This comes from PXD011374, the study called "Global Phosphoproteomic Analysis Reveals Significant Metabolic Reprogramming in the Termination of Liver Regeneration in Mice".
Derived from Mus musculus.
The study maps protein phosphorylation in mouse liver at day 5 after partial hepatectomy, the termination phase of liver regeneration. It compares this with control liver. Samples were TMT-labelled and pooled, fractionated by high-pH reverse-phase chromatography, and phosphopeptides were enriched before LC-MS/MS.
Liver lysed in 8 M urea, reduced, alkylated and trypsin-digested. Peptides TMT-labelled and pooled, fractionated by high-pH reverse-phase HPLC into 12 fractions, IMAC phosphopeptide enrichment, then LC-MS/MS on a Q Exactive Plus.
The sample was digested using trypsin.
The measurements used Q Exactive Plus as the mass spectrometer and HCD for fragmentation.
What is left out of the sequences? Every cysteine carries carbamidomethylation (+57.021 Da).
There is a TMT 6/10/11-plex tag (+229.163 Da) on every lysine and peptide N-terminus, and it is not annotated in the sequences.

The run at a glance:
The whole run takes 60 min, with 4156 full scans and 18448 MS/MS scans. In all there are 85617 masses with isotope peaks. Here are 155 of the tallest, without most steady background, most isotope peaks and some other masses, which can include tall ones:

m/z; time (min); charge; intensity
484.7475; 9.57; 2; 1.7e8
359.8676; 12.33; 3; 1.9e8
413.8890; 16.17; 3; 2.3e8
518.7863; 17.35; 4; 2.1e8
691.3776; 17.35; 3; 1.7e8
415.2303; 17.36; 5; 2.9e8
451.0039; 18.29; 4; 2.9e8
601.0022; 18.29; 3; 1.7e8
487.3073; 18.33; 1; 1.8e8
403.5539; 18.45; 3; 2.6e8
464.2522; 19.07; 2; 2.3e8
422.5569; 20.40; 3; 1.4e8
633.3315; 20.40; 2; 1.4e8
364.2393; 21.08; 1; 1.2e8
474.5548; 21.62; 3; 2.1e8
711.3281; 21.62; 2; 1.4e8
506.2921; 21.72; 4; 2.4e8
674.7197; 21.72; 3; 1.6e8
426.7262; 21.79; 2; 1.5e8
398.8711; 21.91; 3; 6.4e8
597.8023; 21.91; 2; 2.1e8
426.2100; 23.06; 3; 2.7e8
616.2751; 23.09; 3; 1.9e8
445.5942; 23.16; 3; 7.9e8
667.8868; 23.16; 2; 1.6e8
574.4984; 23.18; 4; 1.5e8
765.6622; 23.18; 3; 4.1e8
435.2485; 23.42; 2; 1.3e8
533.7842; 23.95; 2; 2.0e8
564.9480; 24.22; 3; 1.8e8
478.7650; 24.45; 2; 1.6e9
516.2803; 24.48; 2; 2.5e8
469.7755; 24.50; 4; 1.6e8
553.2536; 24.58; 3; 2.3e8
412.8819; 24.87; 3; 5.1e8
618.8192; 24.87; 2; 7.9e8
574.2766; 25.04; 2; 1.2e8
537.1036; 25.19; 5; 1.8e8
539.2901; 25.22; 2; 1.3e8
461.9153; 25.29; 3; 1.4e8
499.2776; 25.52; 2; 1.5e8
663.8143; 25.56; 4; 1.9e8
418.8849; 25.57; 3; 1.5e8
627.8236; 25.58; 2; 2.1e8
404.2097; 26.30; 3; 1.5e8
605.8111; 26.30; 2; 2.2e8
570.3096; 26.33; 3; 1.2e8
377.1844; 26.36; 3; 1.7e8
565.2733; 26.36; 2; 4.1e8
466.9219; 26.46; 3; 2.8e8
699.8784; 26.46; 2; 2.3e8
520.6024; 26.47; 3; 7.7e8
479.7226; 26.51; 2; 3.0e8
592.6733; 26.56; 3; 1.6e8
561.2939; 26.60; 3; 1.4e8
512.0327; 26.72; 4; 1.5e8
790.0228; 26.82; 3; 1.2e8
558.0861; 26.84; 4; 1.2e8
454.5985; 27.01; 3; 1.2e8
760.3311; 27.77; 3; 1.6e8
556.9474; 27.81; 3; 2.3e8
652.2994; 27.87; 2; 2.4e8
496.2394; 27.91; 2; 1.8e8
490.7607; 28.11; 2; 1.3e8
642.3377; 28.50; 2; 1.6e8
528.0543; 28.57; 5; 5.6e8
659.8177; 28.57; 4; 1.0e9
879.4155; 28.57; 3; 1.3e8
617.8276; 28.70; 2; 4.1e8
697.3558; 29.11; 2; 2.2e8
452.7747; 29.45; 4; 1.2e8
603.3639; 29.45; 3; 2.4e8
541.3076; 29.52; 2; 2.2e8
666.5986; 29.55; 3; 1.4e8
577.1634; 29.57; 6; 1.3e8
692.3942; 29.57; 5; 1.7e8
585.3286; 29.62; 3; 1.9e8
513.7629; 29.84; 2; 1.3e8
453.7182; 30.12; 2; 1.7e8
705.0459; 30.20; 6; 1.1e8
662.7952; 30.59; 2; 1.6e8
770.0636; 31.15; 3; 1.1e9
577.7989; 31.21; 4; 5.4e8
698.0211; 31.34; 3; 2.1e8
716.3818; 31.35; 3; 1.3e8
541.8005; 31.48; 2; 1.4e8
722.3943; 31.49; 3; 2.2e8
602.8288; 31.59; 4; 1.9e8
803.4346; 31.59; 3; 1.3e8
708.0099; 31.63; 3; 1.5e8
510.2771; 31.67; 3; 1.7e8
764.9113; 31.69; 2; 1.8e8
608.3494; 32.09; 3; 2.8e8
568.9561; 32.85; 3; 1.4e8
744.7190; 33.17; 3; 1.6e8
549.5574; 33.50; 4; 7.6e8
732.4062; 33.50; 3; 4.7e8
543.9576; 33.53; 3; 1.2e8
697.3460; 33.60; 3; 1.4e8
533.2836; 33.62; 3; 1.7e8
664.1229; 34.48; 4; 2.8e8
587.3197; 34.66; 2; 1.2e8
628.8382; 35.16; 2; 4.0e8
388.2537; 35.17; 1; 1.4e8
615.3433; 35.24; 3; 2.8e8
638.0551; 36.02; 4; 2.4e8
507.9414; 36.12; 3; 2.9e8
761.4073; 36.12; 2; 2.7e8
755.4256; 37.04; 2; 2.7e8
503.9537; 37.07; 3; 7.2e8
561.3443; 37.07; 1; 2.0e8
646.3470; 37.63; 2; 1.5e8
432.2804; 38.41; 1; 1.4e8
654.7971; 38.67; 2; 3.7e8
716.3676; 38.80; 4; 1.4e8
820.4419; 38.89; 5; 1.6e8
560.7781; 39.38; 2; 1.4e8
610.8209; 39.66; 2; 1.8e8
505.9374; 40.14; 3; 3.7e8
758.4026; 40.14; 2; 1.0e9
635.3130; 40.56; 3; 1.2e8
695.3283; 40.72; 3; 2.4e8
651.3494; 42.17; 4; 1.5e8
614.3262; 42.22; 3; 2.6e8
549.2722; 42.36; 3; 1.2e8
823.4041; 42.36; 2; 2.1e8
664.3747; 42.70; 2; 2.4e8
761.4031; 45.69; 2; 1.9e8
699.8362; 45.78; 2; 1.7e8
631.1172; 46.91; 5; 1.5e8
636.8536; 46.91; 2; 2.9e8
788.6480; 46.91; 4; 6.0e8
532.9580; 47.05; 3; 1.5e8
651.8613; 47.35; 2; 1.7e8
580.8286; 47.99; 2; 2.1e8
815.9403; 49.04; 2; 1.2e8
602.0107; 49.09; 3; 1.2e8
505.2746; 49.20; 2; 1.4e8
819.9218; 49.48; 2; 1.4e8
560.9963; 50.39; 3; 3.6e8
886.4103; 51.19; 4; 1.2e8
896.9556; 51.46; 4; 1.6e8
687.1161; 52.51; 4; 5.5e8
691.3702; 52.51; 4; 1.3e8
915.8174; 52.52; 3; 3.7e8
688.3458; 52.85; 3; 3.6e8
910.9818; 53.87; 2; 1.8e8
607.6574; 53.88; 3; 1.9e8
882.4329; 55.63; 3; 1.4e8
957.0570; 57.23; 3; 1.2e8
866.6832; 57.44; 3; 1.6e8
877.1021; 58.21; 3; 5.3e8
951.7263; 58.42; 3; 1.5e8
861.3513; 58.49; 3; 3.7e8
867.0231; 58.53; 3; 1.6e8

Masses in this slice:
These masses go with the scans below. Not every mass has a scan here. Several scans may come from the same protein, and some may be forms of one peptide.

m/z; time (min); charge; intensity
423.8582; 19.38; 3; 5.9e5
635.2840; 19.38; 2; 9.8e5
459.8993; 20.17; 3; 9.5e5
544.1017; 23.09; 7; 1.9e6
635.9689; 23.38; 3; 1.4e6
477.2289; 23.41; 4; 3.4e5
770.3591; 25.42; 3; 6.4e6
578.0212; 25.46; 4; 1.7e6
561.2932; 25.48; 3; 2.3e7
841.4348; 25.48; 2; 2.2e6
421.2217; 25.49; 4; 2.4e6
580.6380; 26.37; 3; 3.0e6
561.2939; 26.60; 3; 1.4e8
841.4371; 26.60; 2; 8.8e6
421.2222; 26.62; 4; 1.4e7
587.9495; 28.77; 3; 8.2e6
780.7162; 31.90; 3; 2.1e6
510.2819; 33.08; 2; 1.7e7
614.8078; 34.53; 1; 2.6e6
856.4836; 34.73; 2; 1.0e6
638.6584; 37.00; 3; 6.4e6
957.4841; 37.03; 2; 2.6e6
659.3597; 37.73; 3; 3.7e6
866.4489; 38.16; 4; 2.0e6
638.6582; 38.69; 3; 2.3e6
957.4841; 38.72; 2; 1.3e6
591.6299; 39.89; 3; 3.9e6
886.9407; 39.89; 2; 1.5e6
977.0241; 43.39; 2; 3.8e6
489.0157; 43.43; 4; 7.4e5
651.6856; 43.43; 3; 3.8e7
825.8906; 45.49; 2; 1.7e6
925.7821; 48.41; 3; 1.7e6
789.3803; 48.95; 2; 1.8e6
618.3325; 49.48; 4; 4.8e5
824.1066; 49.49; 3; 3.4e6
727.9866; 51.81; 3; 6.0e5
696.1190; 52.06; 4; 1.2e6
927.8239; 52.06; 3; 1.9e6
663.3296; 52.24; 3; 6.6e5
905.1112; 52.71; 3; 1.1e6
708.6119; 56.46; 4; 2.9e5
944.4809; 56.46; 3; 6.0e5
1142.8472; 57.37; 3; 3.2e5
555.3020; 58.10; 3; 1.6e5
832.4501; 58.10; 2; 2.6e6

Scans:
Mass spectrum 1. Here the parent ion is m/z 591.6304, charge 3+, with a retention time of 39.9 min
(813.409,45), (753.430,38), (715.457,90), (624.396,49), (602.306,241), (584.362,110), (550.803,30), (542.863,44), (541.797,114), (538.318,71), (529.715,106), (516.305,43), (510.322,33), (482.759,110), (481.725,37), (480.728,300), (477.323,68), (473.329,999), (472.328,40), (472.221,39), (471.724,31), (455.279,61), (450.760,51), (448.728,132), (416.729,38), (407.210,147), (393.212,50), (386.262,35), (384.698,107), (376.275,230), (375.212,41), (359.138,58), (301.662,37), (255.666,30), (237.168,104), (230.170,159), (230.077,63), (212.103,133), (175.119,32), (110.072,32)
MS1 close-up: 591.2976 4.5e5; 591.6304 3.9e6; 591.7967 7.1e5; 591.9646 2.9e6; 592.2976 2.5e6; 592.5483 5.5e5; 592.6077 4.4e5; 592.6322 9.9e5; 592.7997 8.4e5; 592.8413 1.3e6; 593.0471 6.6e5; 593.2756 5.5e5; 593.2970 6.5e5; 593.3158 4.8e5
Plausible peptides:
  GVS[Phospho]M[Oxidation]PNM[Oxidation]LEPK [confident]
Peak identities:
473.329 y2
376.275 y1
230.170 cleaved tag
212.103 internal PN
584.362 y3-H2O
237.168 y2²⁺
715.457 y4
455.279 b3-H3PO4
359.138 internal M[Oxidation]PN
813.409 b6-H3PO4
472.221 internal PNM[Oxidation]L
386.262 b2

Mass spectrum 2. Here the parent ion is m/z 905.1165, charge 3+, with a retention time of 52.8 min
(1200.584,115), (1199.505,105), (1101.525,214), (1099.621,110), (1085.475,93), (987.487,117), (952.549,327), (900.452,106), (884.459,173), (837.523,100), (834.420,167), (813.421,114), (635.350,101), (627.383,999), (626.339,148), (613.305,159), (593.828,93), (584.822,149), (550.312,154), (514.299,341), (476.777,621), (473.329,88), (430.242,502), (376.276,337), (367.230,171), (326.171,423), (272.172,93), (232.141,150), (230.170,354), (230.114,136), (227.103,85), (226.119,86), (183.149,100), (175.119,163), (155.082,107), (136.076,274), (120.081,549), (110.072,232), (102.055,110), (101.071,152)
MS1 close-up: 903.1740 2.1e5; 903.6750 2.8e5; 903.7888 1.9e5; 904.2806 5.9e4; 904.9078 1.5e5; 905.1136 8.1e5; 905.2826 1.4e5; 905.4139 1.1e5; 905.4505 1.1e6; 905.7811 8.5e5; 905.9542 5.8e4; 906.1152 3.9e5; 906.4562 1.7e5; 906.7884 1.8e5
Plausible peptides:
  HFLPLDFSTQVNSSSLNS[Phospho]PTGR [fairly confident]
Peak identities:
627.383 b3
476.777 b6²⁺
120.081 F immonium
430.242 y4
326.171 internal PLD
230.170 cleaved tag
514.299 b2
952.549 b6
110.072 H immonium
1101.525 y11-H3PO4
367.230 b1
175.119 y1
613.305 y6-H3PO4
550.312 b7²⁺
101.071 Q immonium
232.141 y2
584.822 b8-H2O²⁺
230.114 internal TQ
987.487 y10-H3PO4
813.421 y8-H3PO4
1099.621 b7
900.452 y9-H3PO4
1199.505 y11
635.350 b9-H2O²⁺
837.523 b5
593.828 b8²⁺
1085.475 y10

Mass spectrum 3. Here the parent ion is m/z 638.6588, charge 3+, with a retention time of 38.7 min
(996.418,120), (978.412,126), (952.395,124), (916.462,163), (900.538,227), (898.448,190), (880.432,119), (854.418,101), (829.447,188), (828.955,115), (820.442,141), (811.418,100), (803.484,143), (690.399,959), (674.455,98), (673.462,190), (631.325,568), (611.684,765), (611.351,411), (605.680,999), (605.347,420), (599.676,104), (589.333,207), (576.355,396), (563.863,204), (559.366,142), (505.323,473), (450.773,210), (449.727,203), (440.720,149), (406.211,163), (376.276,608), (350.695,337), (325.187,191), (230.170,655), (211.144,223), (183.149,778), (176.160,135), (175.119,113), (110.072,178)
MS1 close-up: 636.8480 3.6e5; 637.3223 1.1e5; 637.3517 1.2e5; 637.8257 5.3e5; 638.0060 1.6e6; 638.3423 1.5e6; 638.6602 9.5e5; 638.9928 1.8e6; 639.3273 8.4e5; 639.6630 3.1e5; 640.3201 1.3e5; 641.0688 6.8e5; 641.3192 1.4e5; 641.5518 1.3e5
Plausible peptides:
  SSTGS[Phospho]PTSPINAEK [leaning]
  SS[Phospho]TGSPTSPINAEK [doubtful]
  SST[Phospho]GSPTSPINAEK [doubtful]
  S[Phospho]STGSPTSPINAEK [doubtful]
The site of the modification is ambiguous.
Peak identities (top candidate):
690.399 y4
230.170 cleaved tag
376.276 y1
631.325 b5-H3PO4
505.323 y2
576.355 y3
900.538 y6
450.773 y6²⁺
325.187 internal PIN
916.462 b8-H3PO4
803.484 y5
996.418 b8-H2O

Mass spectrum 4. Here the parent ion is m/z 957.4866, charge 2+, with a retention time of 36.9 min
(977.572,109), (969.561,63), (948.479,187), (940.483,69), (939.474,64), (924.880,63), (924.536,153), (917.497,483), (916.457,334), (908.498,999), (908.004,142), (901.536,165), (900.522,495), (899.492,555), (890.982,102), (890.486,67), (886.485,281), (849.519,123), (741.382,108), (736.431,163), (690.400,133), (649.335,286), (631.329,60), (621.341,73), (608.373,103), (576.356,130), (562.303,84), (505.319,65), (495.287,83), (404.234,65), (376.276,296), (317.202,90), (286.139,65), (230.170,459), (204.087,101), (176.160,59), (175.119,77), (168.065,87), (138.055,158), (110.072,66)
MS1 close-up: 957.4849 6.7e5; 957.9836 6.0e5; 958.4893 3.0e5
Plausible peptides:
  SSTGSPTS[Phospho]PINAEK [fairly confident]
Peak identities:
908.498 precursor-H3PO4²⁺
230.170 cleaved tag
916.457 b8-H3PO4
376.276 y1
649.335 b5
948.479 precursor-H2O²⁺
690.400 y4
576.356 y3
317.202 b1
562.303 b4
621.341 a5
404.234 b2
286.139 internal SPT
505.319 y2
969.561 y7-H3PO4
631.329 b5-H2O

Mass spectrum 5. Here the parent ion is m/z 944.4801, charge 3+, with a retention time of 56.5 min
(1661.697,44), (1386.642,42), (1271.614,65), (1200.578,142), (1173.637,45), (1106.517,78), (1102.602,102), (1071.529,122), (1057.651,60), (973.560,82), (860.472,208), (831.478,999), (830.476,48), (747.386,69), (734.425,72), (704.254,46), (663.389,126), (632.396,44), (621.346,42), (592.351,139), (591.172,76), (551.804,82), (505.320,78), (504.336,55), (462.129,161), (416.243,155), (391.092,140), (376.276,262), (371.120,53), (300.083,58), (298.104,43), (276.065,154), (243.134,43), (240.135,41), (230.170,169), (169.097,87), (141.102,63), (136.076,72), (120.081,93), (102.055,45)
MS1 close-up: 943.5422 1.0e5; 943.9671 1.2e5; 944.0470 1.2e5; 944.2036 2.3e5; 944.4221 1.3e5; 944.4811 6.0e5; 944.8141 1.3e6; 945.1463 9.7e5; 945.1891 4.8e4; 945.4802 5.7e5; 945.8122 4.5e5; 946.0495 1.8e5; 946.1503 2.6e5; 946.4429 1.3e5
Plausible peptides:
  VYEGS[Phospho]ILEADCDILIPAASEK [confident]
Peak identities:
831.478 y6
376.276 y1
860.472 b6-H3PO4
230.170 cleaved tag
462.129 internal ADCD
416.243 y6²⁺
276.065 internal DC
1200.578 b8
391.092 internal DCD
592.351 y3
663.389 y4
1071.529 b7
1102.602 b8-H3PO4
169.097 internal PA
973.560 b7-H3PO4
505.320 y2
734.425 y5
136.076 Y immonium
747.386 b5-H3PO4
1271.614 b9
141.102 internal PA-CO
1057.651 y8
1173.637 b9-H3PO4
102.055 E immonium
1661.697 b12
243.134 internal LE
621.346 b3
1386.642 b10
240.135 internal PAA

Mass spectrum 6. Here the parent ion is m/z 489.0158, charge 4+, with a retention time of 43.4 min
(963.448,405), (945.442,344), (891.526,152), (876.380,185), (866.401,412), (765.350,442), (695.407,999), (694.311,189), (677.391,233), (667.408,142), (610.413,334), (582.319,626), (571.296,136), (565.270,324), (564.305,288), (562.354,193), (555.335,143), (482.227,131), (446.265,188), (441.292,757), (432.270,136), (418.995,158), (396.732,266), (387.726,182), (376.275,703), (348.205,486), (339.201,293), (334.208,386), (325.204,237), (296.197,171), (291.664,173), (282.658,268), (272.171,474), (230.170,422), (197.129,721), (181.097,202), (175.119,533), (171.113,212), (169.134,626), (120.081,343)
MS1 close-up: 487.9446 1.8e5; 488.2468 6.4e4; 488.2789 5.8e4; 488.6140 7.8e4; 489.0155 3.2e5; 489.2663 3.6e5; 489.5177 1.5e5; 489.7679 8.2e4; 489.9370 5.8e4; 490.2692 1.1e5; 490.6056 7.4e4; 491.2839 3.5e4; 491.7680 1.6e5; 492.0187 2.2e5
Plausible peptides:
  HGGTIPVVPTAEFQDR [confident]
Peak identities:
695.407 b5
197.129 internal PV
582.319 b4
169.134 internal PV-CO
175.119 y1
348.205 b5²⁺
765.350 y6
230.170 cleaved tag
866.401 y7
963.448 y8
945.442 y8-H2O
120.081 F immonium
565.270 y4
339.201 b5-H2O²⁺
564.305 b4-H2O
282.658 b4-H2O²⁺
396.732 b6²⁺
677.391 b5-H2O
694.311 y5
446.265 b7²⁺
387.726 b6-H2O²⁺
291.664 b4²⁺
296.197 internal PVV
891.526 b7
667.408 a5
482.227 y8²⁺

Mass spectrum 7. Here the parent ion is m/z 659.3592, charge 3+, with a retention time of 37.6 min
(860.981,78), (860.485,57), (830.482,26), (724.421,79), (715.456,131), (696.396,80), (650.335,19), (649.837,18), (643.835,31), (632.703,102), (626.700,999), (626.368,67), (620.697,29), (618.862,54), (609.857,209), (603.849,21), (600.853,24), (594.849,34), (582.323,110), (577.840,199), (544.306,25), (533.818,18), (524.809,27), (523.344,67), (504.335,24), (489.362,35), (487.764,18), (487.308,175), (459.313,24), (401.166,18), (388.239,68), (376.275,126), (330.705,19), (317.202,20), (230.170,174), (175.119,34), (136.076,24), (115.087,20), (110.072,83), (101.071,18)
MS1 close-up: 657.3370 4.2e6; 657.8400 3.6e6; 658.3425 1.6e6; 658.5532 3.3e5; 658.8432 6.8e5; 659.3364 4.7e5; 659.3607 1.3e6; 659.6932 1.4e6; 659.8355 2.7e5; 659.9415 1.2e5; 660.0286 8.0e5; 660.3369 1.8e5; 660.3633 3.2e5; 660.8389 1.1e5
Plausible peptides:
  SAVPAS[Phospho]PARDPELK [confident]
Peak identities:
626.700 precursor-H3PO4³⁺
577.840 y8²⁺
487.308 b3
230.170 cleaved tag
715.456 y4
376.275 y1
582.323 b10-H3PO4²⁺
696.396 y11-H3PO4²⁺
724.421 b6-H3PO4
388.239 b2
489.362 y2
524.809 b9-H3PO4²⁺
830.482 y5
459.313 a3
317.202 b1

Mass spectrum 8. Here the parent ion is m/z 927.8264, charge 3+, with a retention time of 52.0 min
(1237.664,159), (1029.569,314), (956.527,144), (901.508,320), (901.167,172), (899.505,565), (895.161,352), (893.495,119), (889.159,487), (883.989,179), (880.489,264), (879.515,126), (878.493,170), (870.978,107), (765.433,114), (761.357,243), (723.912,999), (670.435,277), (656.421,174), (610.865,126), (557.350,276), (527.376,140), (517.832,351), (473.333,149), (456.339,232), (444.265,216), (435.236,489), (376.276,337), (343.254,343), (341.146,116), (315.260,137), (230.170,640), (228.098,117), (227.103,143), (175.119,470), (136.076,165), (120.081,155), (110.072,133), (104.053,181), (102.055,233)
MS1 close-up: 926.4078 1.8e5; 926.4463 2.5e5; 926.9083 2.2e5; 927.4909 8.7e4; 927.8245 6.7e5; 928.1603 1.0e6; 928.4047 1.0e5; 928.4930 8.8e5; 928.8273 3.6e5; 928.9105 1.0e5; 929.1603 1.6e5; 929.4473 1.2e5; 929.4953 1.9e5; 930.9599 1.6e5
Plausible peptides:
  IIAEGAN[Deamidated]GPT[Phospho]TPEADKIFLER [fairly confident]
Peak identities:
723.912 y10²⁺
230.170 cleaved tag
899.505 b7
175.119 y1
895.161 precursor-H3PO4³⁺
517.832 y6²⁺
343.254 b1
102.055 E immonium
456.339 b2
656.421 b4
1237.664 b11-H3PO4
120.081 F immonium
956.527 b8
227.103 internal PE
527.376 b3
315.260 a1
610.865 y8²⁺
341.146 internal AN[Deamidated]GP
765.433 y11-H2O²⁺

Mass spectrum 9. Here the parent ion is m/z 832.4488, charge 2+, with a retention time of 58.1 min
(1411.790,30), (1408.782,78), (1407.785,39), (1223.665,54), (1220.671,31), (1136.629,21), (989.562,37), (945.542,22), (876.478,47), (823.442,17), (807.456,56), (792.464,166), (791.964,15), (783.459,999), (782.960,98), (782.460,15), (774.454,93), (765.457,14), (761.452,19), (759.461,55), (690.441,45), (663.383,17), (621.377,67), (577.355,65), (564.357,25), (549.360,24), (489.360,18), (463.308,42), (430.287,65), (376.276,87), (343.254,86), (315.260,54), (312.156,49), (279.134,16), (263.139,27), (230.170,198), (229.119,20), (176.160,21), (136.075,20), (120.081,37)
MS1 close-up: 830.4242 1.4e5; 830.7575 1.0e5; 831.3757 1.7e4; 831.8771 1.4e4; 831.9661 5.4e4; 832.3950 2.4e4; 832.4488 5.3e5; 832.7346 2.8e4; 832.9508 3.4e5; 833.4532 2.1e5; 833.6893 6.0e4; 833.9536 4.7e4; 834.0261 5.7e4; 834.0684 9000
Plausible peptides:
  LSFLS[Phospho]WGTSK [confident]
Peak identities:
783.459 precursor-H3PO4²⁺
230.170 cleaved tag
376.276 y1
343.254 b1
621.377 y4
577.355 b3
430.287 b2
807.456 y5
759.461 b5-H3PO4
1223.665 y9-H3PO4
315.260 a1
876.478 y6-H3PO4
690.441 b4
463.308 y2
989.562 y7-H3PO4
120.081 F immonium
564.357 y3
549.360 a3
945.542 b6-H3PO4
1136.629 y8-H3PO4
823.442 precursor-H2O²⁺

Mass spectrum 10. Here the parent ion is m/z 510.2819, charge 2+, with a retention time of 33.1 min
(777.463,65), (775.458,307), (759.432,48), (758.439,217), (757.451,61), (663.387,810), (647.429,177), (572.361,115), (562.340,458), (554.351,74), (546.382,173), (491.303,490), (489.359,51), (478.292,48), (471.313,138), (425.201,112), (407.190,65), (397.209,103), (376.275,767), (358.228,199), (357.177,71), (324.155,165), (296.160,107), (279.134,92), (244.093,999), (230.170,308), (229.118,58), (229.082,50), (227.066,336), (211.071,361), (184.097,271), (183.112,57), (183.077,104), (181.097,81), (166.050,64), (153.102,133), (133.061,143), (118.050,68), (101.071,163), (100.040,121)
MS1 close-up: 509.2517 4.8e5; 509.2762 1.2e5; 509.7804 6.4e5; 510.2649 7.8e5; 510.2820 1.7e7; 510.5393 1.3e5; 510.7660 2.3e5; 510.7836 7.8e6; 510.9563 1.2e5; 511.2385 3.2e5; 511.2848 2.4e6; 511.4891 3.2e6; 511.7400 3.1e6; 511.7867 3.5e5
Plausible peptides: not identified

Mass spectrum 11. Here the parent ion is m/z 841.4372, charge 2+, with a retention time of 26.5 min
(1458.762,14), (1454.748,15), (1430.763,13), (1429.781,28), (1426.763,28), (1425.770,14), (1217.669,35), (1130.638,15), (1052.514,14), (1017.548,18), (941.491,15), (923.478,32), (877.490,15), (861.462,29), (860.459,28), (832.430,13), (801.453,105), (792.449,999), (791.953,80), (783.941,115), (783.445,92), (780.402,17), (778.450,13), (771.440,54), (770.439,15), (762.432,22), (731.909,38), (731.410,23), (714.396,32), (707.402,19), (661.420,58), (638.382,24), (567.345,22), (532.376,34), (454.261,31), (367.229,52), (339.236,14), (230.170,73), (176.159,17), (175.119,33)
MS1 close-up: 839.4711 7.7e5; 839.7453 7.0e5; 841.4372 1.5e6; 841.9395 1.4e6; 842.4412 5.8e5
Plausible peptides:
  HSLAS[Phospho]TDEKR [confident]
Peak identities:
792.449 precursor-H3PO4²⁺
230.170 cleaved tag
661.420 y3
367.229 b1
1217.669 y9-H3PO4
532.376 y2
175.119 y1
923.478 b7-H3PO4
454.261 b2
861.462 y5-NH3 isotope
860.459 y5-NH3
638.382 b4
567.345 b3
707.402 b5-H3PO4
1017.548 y7-H3PO4
877.490 y5
1130.638 y8-H3PO4
339.236 a1
1052.514 b8-H3PO4
832.430 precursor-H2O²⁺

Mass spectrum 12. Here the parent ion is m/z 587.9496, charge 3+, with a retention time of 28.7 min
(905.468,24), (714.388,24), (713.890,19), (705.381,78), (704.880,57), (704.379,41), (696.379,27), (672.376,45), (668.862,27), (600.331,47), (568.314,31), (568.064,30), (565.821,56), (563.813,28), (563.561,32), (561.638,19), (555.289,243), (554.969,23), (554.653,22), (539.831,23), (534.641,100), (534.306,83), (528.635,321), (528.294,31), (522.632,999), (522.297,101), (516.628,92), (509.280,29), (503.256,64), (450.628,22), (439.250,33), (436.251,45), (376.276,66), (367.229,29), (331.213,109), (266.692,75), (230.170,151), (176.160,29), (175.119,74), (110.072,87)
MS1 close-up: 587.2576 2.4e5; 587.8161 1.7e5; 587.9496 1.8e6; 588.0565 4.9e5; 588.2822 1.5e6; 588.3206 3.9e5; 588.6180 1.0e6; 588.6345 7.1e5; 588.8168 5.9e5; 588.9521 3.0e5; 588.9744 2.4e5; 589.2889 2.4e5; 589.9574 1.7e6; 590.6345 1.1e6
Plausible peptides:
  HS[Phospho]LAS[Phospho]TDEKR [fairly confident]
  HS[Phospho]LAST[Phospho]DEKR [doubtful]
The site of the modification is ambiguous.
Peak identities (top candidate):
555.289 precursor-H3PO4³⁺
230.170 cleaved tag
331.213 y3²⁺
110.072 H immonium
266.692 y2²⁺
175.119 y1
565.821 y8-H3PO4²⁺
436.251 b2-H3PO4
439.250 y5²⁺
367.229 b1
509.280 y7-H3PO4²⁺

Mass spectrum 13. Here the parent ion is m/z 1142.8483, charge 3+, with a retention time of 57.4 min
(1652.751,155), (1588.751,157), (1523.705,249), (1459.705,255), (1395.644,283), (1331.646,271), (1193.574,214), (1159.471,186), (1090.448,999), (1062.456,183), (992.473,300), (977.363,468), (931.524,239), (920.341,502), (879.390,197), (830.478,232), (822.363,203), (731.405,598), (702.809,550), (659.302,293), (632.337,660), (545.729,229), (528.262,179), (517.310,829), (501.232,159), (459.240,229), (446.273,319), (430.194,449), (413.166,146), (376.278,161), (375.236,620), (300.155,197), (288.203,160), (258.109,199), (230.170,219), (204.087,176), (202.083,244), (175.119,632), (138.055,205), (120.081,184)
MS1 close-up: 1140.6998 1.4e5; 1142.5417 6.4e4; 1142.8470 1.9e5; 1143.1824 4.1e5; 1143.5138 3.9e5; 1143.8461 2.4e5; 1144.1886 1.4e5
Plausible peptides:
  NDS[Phospho]MYGISNLDAAIEGASDDM[Oxidation]TVVDAASLR [confident]
Peak identities:
1090.448 b7
517.310 y5
632.337 y6
175.119 y1
375.236 y3
731.405 y7
920.341 b5
977.363 b6
430.194 internal SNLD
446.273 y4
992.473 b7-H3PO4
659.302 b4-H3PO4
1395.644 y13
1331.646 y13-CH4SO
1459.705 y15-CH4SO
1523.705 y15
202.083 internal SN
931.524 y9
830.478 y8
459.240 b2
230.170 cleaved tag
1193.574 y11
822.363 b5-H3PO4
258.109 internal DAA
879.390 b6-H3PO4
300.155 internal LDA
1159.471 b8-H2O
1062.456 a7
528.262 b3-H3PO4
288.203 y2
1588.751 y16-CH4SO
1652.751 y16

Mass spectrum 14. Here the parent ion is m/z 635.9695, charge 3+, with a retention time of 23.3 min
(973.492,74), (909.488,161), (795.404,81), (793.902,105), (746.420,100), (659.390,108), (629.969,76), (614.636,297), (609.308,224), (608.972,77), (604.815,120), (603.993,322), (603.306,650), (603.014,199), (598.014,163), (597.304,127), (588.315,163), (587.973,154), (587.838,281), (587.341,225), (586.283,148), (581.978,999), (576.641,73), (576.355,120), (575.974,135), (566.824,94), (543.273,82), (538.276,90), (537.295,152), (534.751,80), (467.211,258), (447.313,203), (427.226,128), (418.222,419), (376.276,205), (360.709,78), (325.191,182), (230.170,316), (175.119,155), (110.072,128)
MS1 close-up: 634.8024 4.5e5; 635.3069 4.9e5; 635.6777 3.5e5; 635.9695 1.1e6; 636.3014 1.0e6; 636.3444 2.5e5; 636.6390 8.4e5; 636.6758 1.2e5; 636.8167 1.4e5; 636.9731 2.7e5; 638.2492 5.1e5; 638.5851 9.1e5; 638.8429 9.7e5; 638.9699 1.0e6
Plausible peptides:
  HRGS[Phospho]ADYSM[Oxidation]EAK [confident]
Peak identities:
603.306 precursor-H3PO4³⁺
418.222 b6-H3PO4²⁺
230.170 cleaved tag
614.636 precursor-CH4SO³⁺
467.211 b6²⁺
376.276 y1
447.313 y2
325.191 b4-H3PO4²⁺
909.488 y6-CH4SO
110.072 H immonium
576.355 y3
659.390 y4-CH4SO
746.420 y5-CH4SO
543.273 b8-H3PO4²⁺
360.709 b5-H3PO4²⁺
629.969 precursor-H2O³⁺
973.492 y6

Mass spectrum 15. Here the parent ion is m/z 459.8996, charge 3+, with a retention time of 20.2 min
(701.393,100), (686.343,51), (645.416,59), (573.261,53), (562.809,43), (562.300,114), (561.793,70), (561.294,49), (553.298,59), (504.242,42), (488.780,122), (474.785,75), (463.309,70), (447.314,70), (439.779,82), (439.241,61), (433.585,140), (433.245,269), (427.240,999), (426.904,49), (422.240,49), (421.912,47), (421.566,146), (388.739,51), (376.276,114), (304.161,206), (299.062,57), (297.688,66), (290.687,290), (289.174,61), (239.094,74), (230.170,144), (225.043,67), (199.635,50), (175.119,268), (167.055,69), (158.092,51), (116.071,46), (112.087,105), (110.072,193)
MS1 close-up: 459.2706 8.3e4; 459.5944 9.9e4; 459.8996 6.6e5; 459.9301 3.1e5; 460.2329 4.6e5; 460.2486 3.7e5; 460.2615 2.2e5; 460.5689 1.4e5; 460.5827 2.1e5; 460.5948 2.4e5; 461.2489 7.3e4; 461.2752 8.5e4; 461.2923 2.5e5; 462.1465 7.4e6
Plausible peptides:
  AHRLS[Phospho]AEER [confident]
Peak identities:
427.240 precursor-H3PO4³⁺
175.119 y1
304.161 y2
110.072 H immonium
230.170 cleaved tag
488.780 b7-H3PO4²⁺
112.087 R-NH3 immonium
297.688 b3²⁺
289.174 b3-NH3²⁺
553.298 b8-H3PO4²⁺
573.261 y5-H3PO4
388.739 b5-H3PO4²⁺
686.343 y6-H3PO4
158.092 y1-NH3
504.242 y4

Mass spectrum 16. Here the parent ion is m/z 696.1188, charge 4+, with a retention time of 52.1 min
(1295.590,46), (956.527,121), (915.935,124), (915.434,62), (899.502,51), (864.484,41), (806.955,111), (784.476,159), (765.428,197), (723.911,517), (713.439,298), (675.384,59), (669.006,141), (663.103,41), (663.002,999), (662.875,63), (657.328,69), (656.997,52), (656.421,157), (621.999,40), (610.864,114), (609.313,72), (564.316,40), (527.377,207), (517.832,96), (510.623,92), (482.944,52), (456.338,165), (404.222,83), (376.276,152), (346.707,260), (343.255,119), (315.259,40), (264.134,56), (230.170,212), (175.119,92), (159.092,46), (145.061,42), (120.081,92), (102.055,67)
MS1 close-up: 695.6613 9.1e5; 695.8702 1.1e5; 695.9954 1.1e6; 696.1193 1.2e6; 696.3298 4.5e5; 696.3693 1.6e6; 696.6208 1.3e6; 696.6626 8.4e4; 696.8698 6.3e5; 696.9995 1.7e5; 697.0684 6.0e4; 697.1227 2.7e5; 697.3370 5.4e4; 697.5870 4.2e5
The same neutral mass as scan 8, in a different charge state and at about the same time. Recurring here: that scan's b3, b4, b7, b8, y1, y6²⁺, y8²⁺ and y10²⁺.
Plausible peptides:
  IIAEGAN[Deamidated]GPT[Phospho]TPEADKIFLER [leaning]
  IIAEGANGPTT[Phospho]PEADKIFLER via the M+1 peak [doubtful]
Peak identities (top candidate):
723.911 y10²⁺
713.439 b5
230.170 cleaved tag
527.377 b3
765.428 y11-H2O²⁺
456.338 b2
784.476 b6
656.421 b4
956.527 b8
343.255 b1
610.864 y8²⁺
517.832 y6²⁺
175.119 y1
120.081 F immonium
609.313 y13³⁺
102.055 E immonium
675.384 y9²⁺
482.944 y10³⁺
899.502 b7
864.484 y13-H3PO4²⁺
315.259 a1
564.316 y4

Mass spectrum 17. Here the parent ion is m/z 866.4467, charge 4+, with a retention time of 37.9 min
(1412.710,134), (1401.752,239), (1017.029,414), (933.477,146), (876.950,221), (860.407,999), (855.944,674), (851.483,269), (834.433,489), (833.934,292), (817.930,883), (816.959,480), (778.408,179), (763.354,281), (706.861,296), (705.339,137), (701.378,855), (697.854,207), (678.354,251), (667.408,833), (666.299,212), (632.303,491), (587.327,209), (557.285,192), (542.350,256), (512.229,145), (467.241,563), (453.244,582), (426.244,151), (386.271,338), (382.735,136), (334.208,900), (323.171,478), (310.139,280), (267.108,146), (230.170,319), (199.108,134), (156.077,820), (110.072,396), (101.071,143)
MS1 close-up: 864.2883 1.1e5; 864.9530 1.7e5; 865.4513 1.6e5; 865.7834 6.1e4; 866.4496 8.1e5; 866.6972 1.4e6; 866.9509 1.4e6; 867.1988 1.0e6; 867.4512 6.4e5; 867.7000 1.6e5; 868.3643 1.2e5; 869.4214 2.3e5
Plausible peptides:
  RPTT[Phospho]PAPTPTTPPQPPDPSKPPPGPMQH [leaning]
  RPT[Phospho]TPAPTPTTPPQPPDPSKPPPGPMQH [doubtful]
The site of the modification is ambiguous.
Peak identities (top candidate):
860.407 y8
334.208 b4-H3PO4²⁺
701.378 y11²⁺
667.408 b4-H3PO4
156.077 y1
855.944 y14²⁺
467.241 b6²⁺
632.303 internal PPQPPD
323.171 internal PPQ
1017.029 y17²⁺
110.072 H immonium
386.271 b1
230.170 cleaved tag
706.861 b11-H2O²⁺
763.354 y7
310.139 internal PPD
851.483 internal PPDPSK
542.350 internal PSK
678.354 y17³⁺
1401.752 y11
876.950 b14²⁺
666.299 y6
557.285 b8-H2O²⁺
933.477 b6
267.108 y2-NH3
512.229 y4
101.071 Q immonium
382.735 b5-H3PO4²⁺
1412.710 b11-H2O
199.108 internal PT

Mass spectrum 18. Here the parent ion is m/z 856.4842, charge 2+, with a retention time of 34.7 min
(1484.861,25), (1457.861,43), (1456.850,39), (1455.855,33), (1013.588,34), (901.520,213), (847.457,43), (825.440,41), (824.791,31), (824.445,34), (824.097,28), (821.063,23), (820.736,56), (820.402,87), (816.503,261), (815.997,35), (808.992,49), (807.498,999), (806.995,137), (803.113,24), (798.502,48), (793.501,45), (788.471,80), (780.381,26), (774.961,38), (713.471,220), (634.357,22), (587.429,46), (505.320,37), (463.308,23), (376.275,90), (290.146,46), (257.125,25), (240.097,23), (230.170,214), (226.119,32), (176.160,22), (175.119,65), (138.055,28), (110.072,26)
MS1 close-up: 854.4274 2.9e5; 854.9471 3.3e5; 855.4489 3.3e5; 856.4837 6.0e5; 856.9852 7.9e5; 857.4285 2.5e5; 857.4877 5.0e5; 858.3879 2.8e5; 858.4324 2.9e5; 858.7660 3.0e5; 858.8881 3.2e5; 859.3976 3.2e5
Plausible peptides:
  KGS[Phospho]PGLEEK [confident]
Peak identities:
807.498 precursor-H3PO4²⁺
713.471 b3-H3PO4
230.170 cleaved tag
901.520 y6
376.275 y1
587.429 b1
505.320 y2
634.357 y3

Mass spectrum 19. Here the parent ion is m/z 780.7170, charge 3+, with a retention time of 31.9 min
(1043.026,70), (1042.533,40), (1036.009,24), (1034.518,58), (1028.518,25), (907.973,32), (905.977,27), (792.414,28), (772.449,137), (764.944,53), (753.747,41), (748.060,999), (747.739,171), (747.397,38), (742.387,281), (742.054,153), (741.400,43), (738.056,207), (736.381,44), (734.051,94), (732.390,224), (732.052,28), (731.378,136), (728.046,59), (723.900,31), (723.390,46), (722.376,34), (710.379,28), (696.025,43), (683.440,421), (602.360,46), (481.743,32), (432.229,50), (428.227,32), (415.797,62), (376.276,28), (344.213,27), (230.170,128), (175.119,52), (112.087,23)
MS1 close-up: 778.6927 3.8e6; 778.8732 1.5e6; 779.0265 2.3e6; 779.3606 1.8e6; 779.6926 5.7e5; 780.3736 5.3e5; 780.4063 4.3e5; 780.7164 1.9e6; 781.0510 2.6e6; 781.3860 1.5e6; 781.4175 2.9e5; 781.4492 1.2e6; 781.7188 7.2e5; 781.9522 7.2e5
Plausible peptides:
  SDKQYAENYTRPSS[Phospho]R [tentative]
  SDKQYAENYTRPS[Phospho]SR [doubtful]
The site of the modification is ambiguous.
Peak identities (top candidate):
748.060 precursor-H3PO4³⁺
772.449 b3-NH3
230.170 cleaved tag
1034.518 b14-H3PO4²⁺
175.119 y1
432.229 b2
907.973 b11²⁺
428.227 y4-H3PO4
481.743 y8-H3PO4²⁺
905.977 y13-H3PO4²⁺
112.087 R-NH3 immonium

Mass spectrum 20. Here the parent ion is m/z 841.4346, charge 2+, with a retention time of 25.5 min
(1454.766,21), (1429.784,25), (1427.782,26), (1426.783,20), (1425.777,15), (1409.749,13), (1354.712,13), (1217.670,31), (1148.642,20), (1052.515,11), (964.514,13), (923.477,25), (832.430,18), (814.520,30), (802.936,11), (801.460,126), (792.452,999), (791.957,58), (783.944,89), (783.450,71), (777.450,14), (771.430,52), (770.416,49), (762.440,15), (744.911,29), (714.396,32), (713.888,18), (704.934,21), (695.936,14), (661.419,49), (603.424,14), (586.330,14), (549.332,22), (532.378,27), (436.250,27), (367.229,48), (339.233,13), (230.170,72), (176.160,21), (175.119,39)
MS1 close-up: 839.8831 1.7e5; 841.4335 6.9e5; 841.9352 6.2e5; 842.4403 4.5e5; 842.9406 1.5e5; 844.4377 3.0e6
The same precursor as scan 11. A modification may sit on another residue here, which would move the fragments between the two sites. Recurring here: scan 11's b1, y1, y2 and y3.
Plausible peptides:
  HS[Phospho]LASTDEKR [confident]
Peak identities:
792.452 precursor-H3PO4²⁺
230.170 cleaved tag
661.419 y3
367.229 b1
175.119 y1
1217.670 y9-H3PO4
532.378 y2
436.250 b2-H3PO4
923.477 b7-H3PO4
549.332 b3-H3PO4
1148.642 y8
832.430 precursor-H2O²⁺
339.233 a1
1052.515 b8-H3PO4

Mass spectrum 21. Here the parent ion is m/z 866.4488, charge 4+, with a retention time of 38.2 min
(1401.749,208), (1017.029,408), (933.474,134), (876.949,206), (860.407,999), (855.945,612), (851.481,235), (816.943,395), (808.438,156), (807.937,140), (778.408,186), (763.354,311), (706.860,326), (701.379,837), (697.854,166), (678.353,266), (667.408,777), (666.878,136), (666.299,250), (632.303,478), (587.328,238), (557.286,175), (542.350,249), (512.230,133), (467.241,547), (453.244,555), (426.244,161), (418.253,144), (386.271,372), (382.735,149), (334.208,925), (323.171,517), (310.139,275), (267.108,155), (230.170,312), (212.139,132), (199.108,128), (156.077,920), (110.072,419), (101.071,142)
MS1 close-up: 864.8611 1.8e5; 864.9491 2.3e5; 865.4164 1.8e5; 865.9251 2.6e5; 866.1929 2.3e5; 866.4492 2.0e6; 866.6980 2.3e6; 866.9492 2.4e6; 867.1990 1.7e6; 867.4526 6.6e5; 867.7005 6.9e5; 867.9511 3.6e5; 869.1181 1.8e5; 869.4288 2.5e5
Plausible peptides:
  RPTT[Phospho]PAPTPTTPPQPPDPSKPPPGPMQH [leaning]
  RPT[Phospho]TPAPTPTTPPQPPDPSKPPPGPMQH [doubtful]
The site of the modification is ambiguous.
Peak identities (top candidate):
860.407 y8
334.208 b4-H3PO4²⁺
156.077 y1
701.379 y11²⁺
667.408 b4-H3PO4
855.945 y14²⁺
467.241 b6²⁺
323.171 internal PPQ
632.303 internal PPQPPD
110.072 H immonium
1017.029 y17²⁺
386.271 b1
706.860 b11-H2O²⁺
230.170 cleaved tag
763.354 y7
310.139 internal PPD
678.353 y17³⁺
666.299 y6
542.350 internal PSK
851.481 internal PPDPSK
1401.749 y11
876.949 b14²⁺
557.286 b8-H2O²⁺
267.108 y2-NH3
382.735 b5-H3PO4²⁺
418.253 b6-H3PO4²⁺
101.071 Q immonium
666.878 b11-H3PO4²⁺
933.474 b6
512.230 y4
199.108 internal PT

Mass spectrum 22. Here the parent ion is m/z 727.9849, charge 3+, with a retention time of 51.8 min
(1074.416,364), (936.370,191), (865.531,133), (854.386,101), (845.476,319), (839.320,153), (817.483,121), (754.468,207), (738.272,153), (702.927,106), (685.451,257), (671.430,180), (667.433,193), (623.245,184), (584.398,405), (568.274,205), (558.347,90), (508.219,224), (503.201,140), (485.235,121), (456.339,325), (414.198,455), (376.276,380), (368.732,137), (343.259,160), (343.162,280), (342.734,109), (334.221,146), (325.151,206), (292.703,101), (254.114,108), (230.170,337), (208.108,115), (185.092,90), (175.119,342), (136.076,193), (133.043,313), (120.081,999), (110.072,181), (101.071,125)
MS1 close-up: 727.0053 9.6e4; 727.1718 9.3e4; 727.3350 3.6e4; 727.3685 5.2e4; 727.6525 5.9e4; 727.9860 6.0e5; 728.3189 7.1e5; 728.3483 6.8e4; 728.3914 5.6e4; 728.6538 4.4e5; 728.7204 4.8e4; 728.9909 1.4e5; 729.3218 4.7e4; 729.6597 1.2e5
Plausible peptides:
  LLQTCFSS[Phospho]PTDDSMDR [fairly confident]
  LLQTCFS[Phospho]SPTDDSMDR [doubtful]
The site of the modification is ambiguous.
Peak identities (top candidate):
120.081 F immonium
584.398 b3
175.119 y1
230.170 cleaved tag
456.339 b2
845.476 b5
133.043 C(cam) immonium
685.451 b4
508.219 y4
667.433 b4-H2O
936.370 y8
623.245 y5
343.259 b1
839.320 y7
738.272 y6
503.201 y9-H3PO4²⁺
101.071 Q immonium
817.483 a5

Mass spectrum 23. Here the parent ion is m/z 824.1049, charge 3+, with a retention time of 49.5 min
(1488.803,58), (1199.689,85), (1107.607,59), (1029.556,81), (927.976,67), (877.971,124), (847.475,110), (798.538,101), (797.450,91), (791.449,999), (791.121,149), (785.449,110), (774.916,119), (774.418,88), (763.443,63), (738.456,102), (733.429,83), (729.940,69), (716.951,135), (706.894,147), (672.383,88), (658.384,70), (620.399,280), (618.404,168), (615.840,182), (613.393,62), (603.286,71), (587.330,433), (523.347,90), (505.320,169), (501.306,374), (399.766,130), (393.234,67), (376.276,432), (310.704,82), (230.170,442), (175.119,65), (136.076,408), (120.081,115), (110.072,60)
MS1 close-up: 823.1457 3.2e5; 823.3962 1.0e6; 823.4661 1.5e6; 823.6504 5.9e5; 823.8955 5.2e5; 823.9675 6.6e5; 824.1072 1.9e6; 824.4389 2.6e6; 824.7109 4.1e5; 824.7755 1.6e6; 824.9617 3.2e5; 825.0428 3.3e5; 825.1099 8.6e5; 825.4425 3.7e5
Plausible peptides:
  GKLEDGDGIS[Phospho]LNDIEK [confident]
Peak identities:
791.449 precursor-H3PO4³⁺
230.170 cleaved tag
587.330 b7²⁺
376.276 y1
501.306 b5²⁺
615.840 b8²⁺
505.320 y2
618.404 y3
706.894 b10-H3PO4²⁺
877.971 b13-H3PO4²⁺
847.475 y5
672.383 b9²⁺
1199.689 y9-H3PO4
733.429 y4
763.443 b11-H3PO4²⁺

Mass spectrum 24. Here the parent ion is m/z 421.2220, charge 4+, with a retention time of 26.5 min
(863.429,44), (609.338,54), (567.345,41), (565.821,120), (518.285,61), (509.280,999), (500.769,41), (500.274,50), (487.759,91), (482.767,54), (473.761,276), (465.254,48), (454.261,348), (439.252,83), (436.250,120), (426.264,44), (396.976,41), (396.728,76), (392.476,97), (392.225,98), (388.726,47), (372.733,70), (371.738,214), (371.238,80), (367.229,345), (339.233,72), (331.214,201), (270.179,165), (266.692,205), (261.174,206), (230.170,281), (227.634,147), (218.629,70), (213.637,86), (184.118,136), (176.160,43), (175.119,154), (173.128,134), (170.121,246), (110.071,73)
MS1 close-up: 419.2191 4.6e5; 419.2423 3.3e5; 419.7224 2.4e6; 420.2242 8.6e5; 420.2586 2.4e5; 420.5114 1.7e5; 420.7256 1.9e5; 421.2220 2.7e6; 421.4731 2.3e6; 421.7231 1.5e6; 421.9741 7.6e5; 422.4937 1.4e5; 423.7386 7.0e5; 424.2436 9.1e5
The same neutral mass as scan 11, at another charge and at about the same time. Shared peaks include scan 11's b1, b2, b3 and y1.
Plausible peptides:
  HSLAS[Phospho]TDEKR [fairly confident]
  HSLAST[Phospho]DEKR [doubtful]
The site of the modification is ambiguous.
Peak identities (top candidate):
509.280 y7-H3PO4²⁺
454.261 b2
367.229 b1
230.170 cleaved tag
473.761 y6-H3PO4²⁺
266.692 y2²⁺
331.214 y3²⁺
175.119 y1
227.634 b2²⁺
184.118 b1²⁺
565.821 y8-H3PO4²⁺
436.250 b2-H2O
439.252 y5²⁺
396.728 precursor-H3PO4⁴⁺
110.071 H immonium
339.233 a1
218.629 b2-H2O²⁺
609.338 y9-H3PO4²⁺
388.726 y4²⁺
426.264 a2
396.976 precursor-H3PO4⁴⁺ isotope
567.345 b3

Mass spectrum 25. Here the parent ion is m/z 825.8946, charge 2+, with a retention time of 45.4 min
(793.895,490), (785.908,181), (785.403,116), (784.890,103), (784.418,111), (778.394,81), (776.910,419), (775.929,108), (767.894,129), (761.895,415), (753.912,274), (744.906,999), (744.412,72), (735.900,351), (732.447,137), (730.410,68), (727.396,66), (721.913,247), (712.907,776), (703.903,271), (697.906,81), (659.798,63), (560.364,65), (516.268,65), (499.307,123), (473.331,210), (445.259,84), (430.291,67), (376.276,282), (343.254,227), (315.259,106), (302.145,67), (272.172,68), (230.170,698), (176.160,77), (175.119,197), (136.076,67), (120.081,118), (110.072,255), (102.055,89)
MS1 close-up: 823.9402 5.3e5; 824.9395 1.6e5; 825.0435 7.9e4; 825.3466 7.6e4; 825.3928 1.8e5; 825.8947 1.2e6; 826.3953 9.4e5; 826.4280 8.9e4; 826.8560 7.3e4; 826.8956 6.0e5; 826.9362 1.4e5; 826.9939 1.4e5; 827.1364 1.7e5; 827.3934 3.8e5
Plausible peptides:
  LSS[Phospho]M[Oxidation]AM[Oxidation]ISGLSGR [leaning]
  LSSM[Oxidation]AM[Oxidation]IS[Phospho]GLSGR [doubtful]
The site of the modification is ambiguous.
Peak identities (top candidate):
230.170 cleaved tag
793.895 precursor-CH4SO²⁺
776.910 precursor-H3PO4²⁺
343.254 b1
175.119 y1
499.307 b3-H3PO4
315.259 a1
302.145 y3-NH3
430.291 b2

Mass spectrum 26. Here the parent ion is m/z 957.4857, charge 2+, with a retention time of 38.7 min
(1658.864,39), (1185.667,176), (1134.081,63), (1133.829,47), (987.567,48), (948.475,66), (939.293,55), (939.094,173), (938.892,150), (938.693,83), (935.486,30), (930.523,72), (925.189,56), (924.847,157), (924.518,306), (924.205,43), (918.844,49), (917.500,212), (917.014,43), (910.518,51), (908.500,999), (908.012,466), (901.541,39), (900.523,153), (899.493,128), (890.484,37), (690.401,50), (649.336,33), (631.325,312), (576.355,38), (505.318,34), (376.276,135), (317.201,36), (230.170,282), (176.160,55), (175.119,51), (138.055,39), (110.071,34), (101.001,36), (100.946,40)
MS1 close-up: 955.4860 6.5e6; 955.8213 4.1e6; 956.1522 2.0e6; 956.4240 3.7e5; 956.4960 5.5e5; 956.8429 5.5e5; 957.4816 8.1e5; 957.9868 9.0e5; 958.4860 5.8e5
The same precursor as scan 4, but 2 min later. A modification may sit on another residue here, which would move the fragments between the two sites. The peaks in common include that scan's b1, y1, y2, y3 and y4.
Plausible peptides:
  SSTGS[Phospho]PTSPINAEK [leaning]
  SS[Phospho]TGSPTSPINAEK [doubtful]
  SST[Phospho]GSPTSPINAEK [doubtful]
The site of the modification is ambiguous.
Peak identities (top candidate):
908.500 precursor-H3PO4²⁺
631.325 b5-H3PO4
230.170 cleaved tag
1185.667 y9
376.276 y1
948.475 precursor-H2O²⁺
690.401 y4
987.567 y7
576.355 y3
317.201 b1
505.318 y2

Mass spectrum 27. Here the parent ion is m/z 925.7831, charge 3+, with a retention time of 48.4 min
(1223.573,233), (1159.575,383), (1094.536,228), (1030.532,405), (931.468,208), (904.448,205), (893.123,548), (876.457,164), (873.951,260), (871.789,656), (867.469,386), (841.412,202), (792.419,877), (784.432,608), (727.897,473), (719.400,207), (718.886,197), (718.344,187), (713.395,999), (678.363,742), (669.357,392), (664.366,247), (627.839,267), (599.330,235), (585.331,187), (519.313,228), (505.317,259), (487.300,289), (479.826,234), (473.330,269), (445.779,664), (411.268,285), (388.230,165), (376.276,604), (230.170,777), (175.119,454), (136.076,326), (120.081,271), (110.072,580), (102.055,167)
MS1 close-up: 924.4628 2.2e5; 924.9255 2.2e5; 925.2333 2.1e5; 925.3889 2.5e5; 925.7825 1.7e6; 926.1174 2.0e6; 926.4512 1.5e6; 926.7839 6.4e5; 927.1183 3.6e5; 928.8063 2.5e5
Plausible peptides:
  KAYS[Phospho]FCGTVEYM[Oxidation]APEVVNR [confident]
Peak identities:
713.395 y6
792.419 b10-H3PO4²⁺
230.170 cleaved tag
678.363 b8-H3PO4²⁺
445.779 b4-H3PO4²⁺
784.432 y7
893.123 precursor-H3PO4³⁺
727.897 b9-H3PO4²⁺
175.119 y1
1030.532 y9-CH4SO
867.469 y8-CH4SO
1159.575 y10-CH4SO
136.076 Y immonium
487.300 y4
411.268 b3²⁺
120.081 F immonium
627.839 b7-H3PO4²⁺
873.951 b11-H3PO4²⁺
599.330 b6-H3PO4²⁺
1223.573 y10
519.313 b5-H3PO4²⁺
1094.536 y9
931.468 y8
904.448 precursor-CH4SO³⁺
841.412 b10²⁺
718.344 b8-H2O²⁺
102.055 E immonium
388.230 y3

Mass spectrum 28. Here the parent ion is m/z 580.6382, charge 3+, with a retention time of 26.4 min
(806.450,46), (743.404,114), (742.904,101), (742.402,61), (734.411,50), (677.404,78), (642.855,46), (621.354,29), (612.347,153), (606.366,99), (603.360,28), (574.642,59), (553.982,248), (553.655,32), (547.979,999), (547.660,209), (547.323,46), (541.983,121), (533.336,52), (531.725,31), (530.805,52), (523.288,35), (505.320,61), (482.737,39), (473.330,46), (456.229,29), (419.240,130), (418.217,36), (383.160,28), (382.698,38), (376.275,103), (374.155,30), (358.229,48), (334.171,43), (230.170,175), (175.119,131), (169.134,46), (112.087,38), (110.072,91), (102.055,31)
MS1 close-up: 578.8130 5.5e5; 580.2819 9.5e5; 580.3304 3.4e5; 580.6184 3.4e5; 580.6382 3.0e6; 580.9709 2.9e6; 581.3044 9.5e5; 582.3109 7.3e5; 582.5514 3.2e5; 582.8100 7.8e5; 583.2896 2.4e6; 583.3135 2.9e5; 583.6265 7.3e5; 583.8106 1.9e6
Plausible peptides:
  QHNTSKS[Phospho]PFR [leaning]
  QHNTS[Phospho]KSPFR [doubtful]
The site of the modification is ambiguous.
Peak identities (top candidate):
547.979 precursor-H3PO4³⁺
230.170 cleaved tag
612.347 b7-H3PO4²⁺
175.119 y1
419.240 y3
110.072 H immonium
574.642 precursor-H2O³⁺
734.411 b9-H3PO4²⁺
358.229 b1
642.855 y9-H3PO4²⁺
112.087 R-NH3 immonium

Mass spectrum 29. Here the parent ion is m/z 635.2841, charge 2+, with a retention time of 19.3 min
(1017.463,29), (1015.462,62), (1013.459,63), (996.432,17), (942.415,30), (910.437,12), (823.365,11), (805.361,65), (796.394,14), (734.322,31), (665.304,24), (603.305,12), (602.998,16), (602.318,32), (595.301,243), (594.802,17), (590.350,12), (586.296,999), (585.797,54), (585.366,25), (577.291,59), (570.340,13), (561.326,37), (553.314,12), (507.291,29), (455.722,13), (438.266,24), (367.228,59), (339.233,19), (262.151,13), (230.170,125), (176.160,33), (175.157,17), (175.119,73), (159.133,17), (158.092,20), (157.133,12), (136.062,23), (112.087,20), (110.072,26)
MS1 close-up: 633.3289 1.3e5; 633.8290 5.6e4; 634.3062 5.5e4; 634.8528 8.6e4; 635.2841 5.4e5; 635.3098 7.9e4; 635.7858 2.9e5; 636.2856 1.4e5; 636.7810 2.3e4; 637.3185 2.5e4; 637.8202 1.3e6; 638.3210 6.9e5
Plausible peptides:
  HAS[Phospho]MSANSR [confident]
Peak identities:
586.296 precursor-H3PO4²⁺
230.170 cleaved tag
175.119 y1
805.361 y8-H3PO4
367.228 b1
734.322 y7-H3PO4
507.291 b3-H3PO4
110.072 H immonium
665.304 y6
438.266 b2
112.087 R-NH3 immonium
158.092 y1-NH3
339.233 a1
796.394 b6-H3PO4
262.151 y2
455.722 b7-H3PO4²⁺
910.437 b7-H3PO4

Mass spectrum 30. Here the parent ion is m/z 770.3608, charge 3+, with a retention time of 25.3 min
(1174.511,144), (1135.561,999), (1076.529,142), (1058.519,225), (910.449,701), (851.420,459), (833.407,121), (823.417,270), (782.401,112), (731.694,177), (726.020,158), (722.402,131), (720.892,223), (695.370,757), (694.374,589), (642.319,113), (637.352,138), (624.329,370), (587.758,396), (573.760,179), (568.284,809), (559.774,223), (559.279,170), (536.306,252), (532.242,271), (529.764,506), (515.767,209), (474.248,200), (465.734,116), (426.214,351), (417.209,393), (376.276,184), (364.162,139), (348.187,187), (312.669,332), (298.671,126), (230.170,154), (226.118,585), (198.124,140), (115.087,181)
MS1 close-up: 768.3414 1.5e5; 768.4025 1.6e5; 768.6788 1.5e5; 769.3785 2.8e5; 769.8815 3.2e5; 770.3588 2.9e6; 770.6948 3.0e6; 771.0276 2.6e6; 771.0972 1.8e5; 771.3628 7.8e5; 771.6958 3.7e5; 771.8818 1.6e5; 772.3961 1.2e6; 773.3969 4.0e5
Plausible peptides:
  AEGHASS[Phospho]PQPQSEGTCK [confident]
Peak identities:
1135.561 y8
568.284 y8²⁺
695.370 b5
910.449 y6
694.374 y4
226.118 internal PQ
851.420 b7-H3PO4
587.758 b9²⁺
624.329 b4
426.214 b7-H3PO4²⁺
312.669 b4²⁺
823.417 y5
536.306 y2
559.774 y8-NH3²⁺
348.187 b5²⁺
376.276 y1
559.279 y8-H2O²⁺
230.170 cleaved tag
1174.511 b9
1076.529 b9-H3PO4
198.124 internal PQ-CO
637.352 y3
782.401 b6

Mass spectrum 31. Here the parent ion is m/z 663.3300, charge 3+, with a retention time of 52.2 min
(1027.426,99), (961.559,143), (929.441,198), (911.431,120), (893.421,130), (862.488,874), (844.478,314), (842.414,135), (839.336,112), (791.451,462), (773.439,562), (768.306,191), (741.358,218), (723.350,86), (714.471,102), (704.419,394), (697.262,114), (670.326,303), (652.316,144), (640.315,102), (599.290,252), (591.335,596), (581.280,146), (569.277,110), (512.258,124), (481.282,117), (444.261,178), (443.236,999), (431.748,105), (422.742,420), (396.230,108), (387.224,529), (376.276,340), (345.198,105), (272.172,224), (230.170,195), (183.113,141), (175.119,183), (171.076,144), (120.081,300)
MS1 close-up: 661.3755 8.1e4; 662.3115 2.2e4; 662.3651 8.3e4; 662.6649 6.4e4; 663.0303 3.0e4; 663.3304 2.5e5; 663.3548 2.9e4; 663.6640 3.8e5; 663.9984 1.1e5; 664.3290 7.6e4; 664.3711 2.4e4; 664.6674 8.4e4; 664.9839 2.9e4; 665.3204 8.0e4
Plausible peptides:
  DVFLSAVSTAASS[Phospho]PGNR [confident]
Peak identities:
443.236 y4
862.488 b6
591.335 b3
773.439 b5-H2O
791.451 b5
704.419 b4
844.478 b6-H2O
670.326 y7-H3PO4
120.081 F immonium
599.290 y6-H3PO4
741.358 y8-H3PO4
929.441 y10-H3PO4
230.170 cleaved tag
768.306 y7
175.119 y1
444.261 b2
961.559 b7
842.414 y9-H3PO4
512.258 y5-H3PO4
697.262 y6
839.336 y8
345.198 b1
1027.426 y10

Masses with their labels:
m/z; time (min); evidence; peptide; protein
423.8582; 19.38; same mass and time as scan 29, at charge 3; HAS[Phospho]MSANSR; Tdrd7
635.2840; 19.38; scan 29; HAS[Phospho]MSANSR; Tdrd7
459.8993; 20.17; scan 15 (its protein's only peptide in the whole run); AHRLS[Phospho]AEER; Pcbd1 (rests on one peptide)
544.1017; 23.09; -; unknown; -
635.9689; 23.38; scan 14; HRGS[Phospho]ADYSM[Oxidation]EAK; Tle3
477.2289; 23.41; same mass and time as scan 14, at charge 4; HRGS[Phospho]ADYSM[Oxidation]EAK; Tle3
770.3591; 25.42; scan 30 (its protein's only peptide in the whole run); AEGHASS[Phospho]PQPQSEGTCK; Jcad (rests on one peptide)
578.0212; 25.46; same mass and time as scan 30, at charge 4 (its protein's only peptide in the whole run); AEGHASS[Phospho]PQPQSEGTCK; Jcad (rests on one peptide)
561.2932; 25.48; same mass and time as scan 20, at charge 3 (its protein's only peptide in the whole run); HS[Phospho]LASTDEKR; Lrp1 (rests on one peptide)
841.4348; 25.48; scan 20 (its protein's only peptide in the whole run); HS[Phospho]LASTDEKR; Lrp1 (rests on one peptide)
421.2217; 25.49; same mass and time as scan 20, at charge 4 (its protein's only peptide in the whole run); HS[Phospho]LASTDEKR; Lrp1 (rests on one peptide)
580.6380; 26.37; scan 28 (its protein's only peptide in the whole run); QHNTSKS[Phospho]PFR (site uncertain); Setd2 (rests on one peptide)
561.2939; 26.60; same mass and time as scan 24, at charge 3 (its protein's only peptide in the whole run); HSLAS[Phospho]TDEKR (site uncertain); Lrp1 (rests on one peptide)
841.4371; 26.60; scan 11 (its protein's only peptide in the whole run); HSLAS[Phospho]TDEKR; Lrp1 (rests on one peptide)
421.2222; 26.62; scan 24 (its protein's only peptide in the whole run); HSLAS[Phospho]TDEKR (site uncertain); Lrp1 (rests on one peptide)
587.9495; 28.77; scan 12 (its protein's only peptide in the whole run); HS[Phospho]LAS[Phospho]TDEKR (site uncertain); Lrp1 (rests on one peptide)
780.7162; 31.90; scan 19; SDKQYAENYTRPSS[Phospho]R (site uncertain); Lrrfip2
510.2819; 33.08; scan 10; unknown; -
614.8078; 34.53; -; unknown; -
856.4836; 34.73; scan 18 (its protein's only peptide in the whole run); KGS[Phospho]PGLEEK; Dok2 (rests on one peptide)
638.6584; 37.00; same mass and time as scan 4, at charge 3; SSTGSPTS[Phospho]PINAEK; Mylk
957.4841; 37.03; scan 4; SSTGSPTS[Phospho]PINAEK; Mylk
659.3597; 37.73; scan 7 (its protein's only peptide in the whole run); SAVPAS[Phospho]PARDPELK; Dmac1 (rests on one peptide)
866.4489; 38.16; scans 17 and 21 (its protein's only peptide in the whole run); RPTT[Phospho]PAPTPTTPPQPPDPSKPPPGPMQH (site uncertain); Ppp1r11 (rests on one peptide)
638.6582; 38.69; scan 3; SSTGS[Phospho]PTSPINAEK (site uncertain); Mylk
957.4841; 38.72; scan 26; SSTGS[Phospho]PTSPINAEK (site uncertain); Mylk
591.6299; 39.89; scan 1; GVS[Phospho]M[Oxidation]PNM[Oxidation]LEPK; Ablim1
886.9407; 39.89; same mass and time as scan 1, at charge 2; GVS[Phospho]M[Oxidation]PNM[Oxidation]LEPK; Ablim1
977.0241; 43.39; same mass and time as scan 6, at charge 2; HGGTIPVVPTAEFQDR; Glud1
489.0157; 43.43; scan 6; HGGTIPVVPTAEFQDR; Glud1
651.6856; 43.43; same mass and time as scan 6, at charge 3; HGGTIPVVPTAEFQDR; Glud1
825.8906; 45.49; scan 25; LSS[Phospho]M[Oxidation]AM[Oxidation]ISGLSGR (site uncertain); Mylk
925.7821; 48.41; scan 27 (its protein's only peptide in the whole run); KAYS[Phospho]FCGTVEYM[Oxidation]APEVVNR; Rps6ka1 (or a close relative) (rests on one peptide)
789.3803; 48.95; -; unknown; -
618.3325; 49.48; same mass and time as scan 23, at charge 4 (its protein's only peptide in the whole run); GKLEDGDGIS[Phospho]LNDIEK; Ctif (rests on one peptide)
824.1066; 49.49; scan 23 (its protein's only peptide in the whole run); GKLEDGDGIS[Phospho]LNDIEK; Ctif (rests on one peptide)
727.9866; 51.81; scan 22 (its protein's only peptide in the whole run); LLQTCFSS[Phospho]PTDDSMDR (site uncertain); Hspbp1 (rests on one peptide)
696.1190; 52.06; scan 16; IIAEGAN[Deamidated]GPT[Phospho]TPEADKIFLER (modification uncertain); Glud1
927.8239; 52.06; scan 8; IIAEGAN[Deamidated]GPT[Phospho]TPEADKIFLER; Glud1
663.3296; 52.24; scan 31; DVFLSAVSTAASS[Phospho]PGNR; Tdrd7
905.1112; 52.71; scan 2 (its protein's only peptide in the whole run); HFLPLDFSTQVNSSSLNS[Phospho]PTGR; Rxra (rests on one peptide)
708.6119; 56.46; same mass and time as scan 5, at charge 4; VYEGS[Phospho]ILEADCDILIPAASEK; Glud1
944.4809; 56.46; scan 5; VYEGS[Phospho]ILEADCDILIPAASEK; Glud1
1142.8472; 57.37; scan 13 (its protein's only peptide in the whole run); NDS[Phospho]MYGISNLDAAIEGASDDM[Oxidation]TVVDAASLR; Mff (rests on one peptide)
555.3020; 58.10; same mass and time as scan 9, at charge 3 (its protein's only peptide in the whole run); LSFLS[Phospho]WGTSK; Rhpn2 (rests on one peptide)
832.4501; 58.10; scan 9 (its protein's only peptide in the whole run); LSFLS[Phospho]WGTSK; Rhpn2 (rests on one peptide)

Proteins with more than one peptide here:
- Scans 3, 4, 25 and 26: 2 peptides of Myosin light chain kinase, smooth muscle (Mylk, Q6PDN3). These scans cover residues 1780-1792 and 1794-1807 of its 1941 residues.
- Scans 5, 6, 8 and 16: 3 peptides of Glutamate dehydrogenase 1, mitochondrial (Glud1, P26443). These scans cover residues 366-386, 400-420 and 481-496 of its 558 residues.
- Scans 29 and 31: 2 peptides of Tudor domain-containing protein 7 (Tdrd7, Q8K1H1). These scans cover residues 169-177 and 835-851 of its 1086 residues.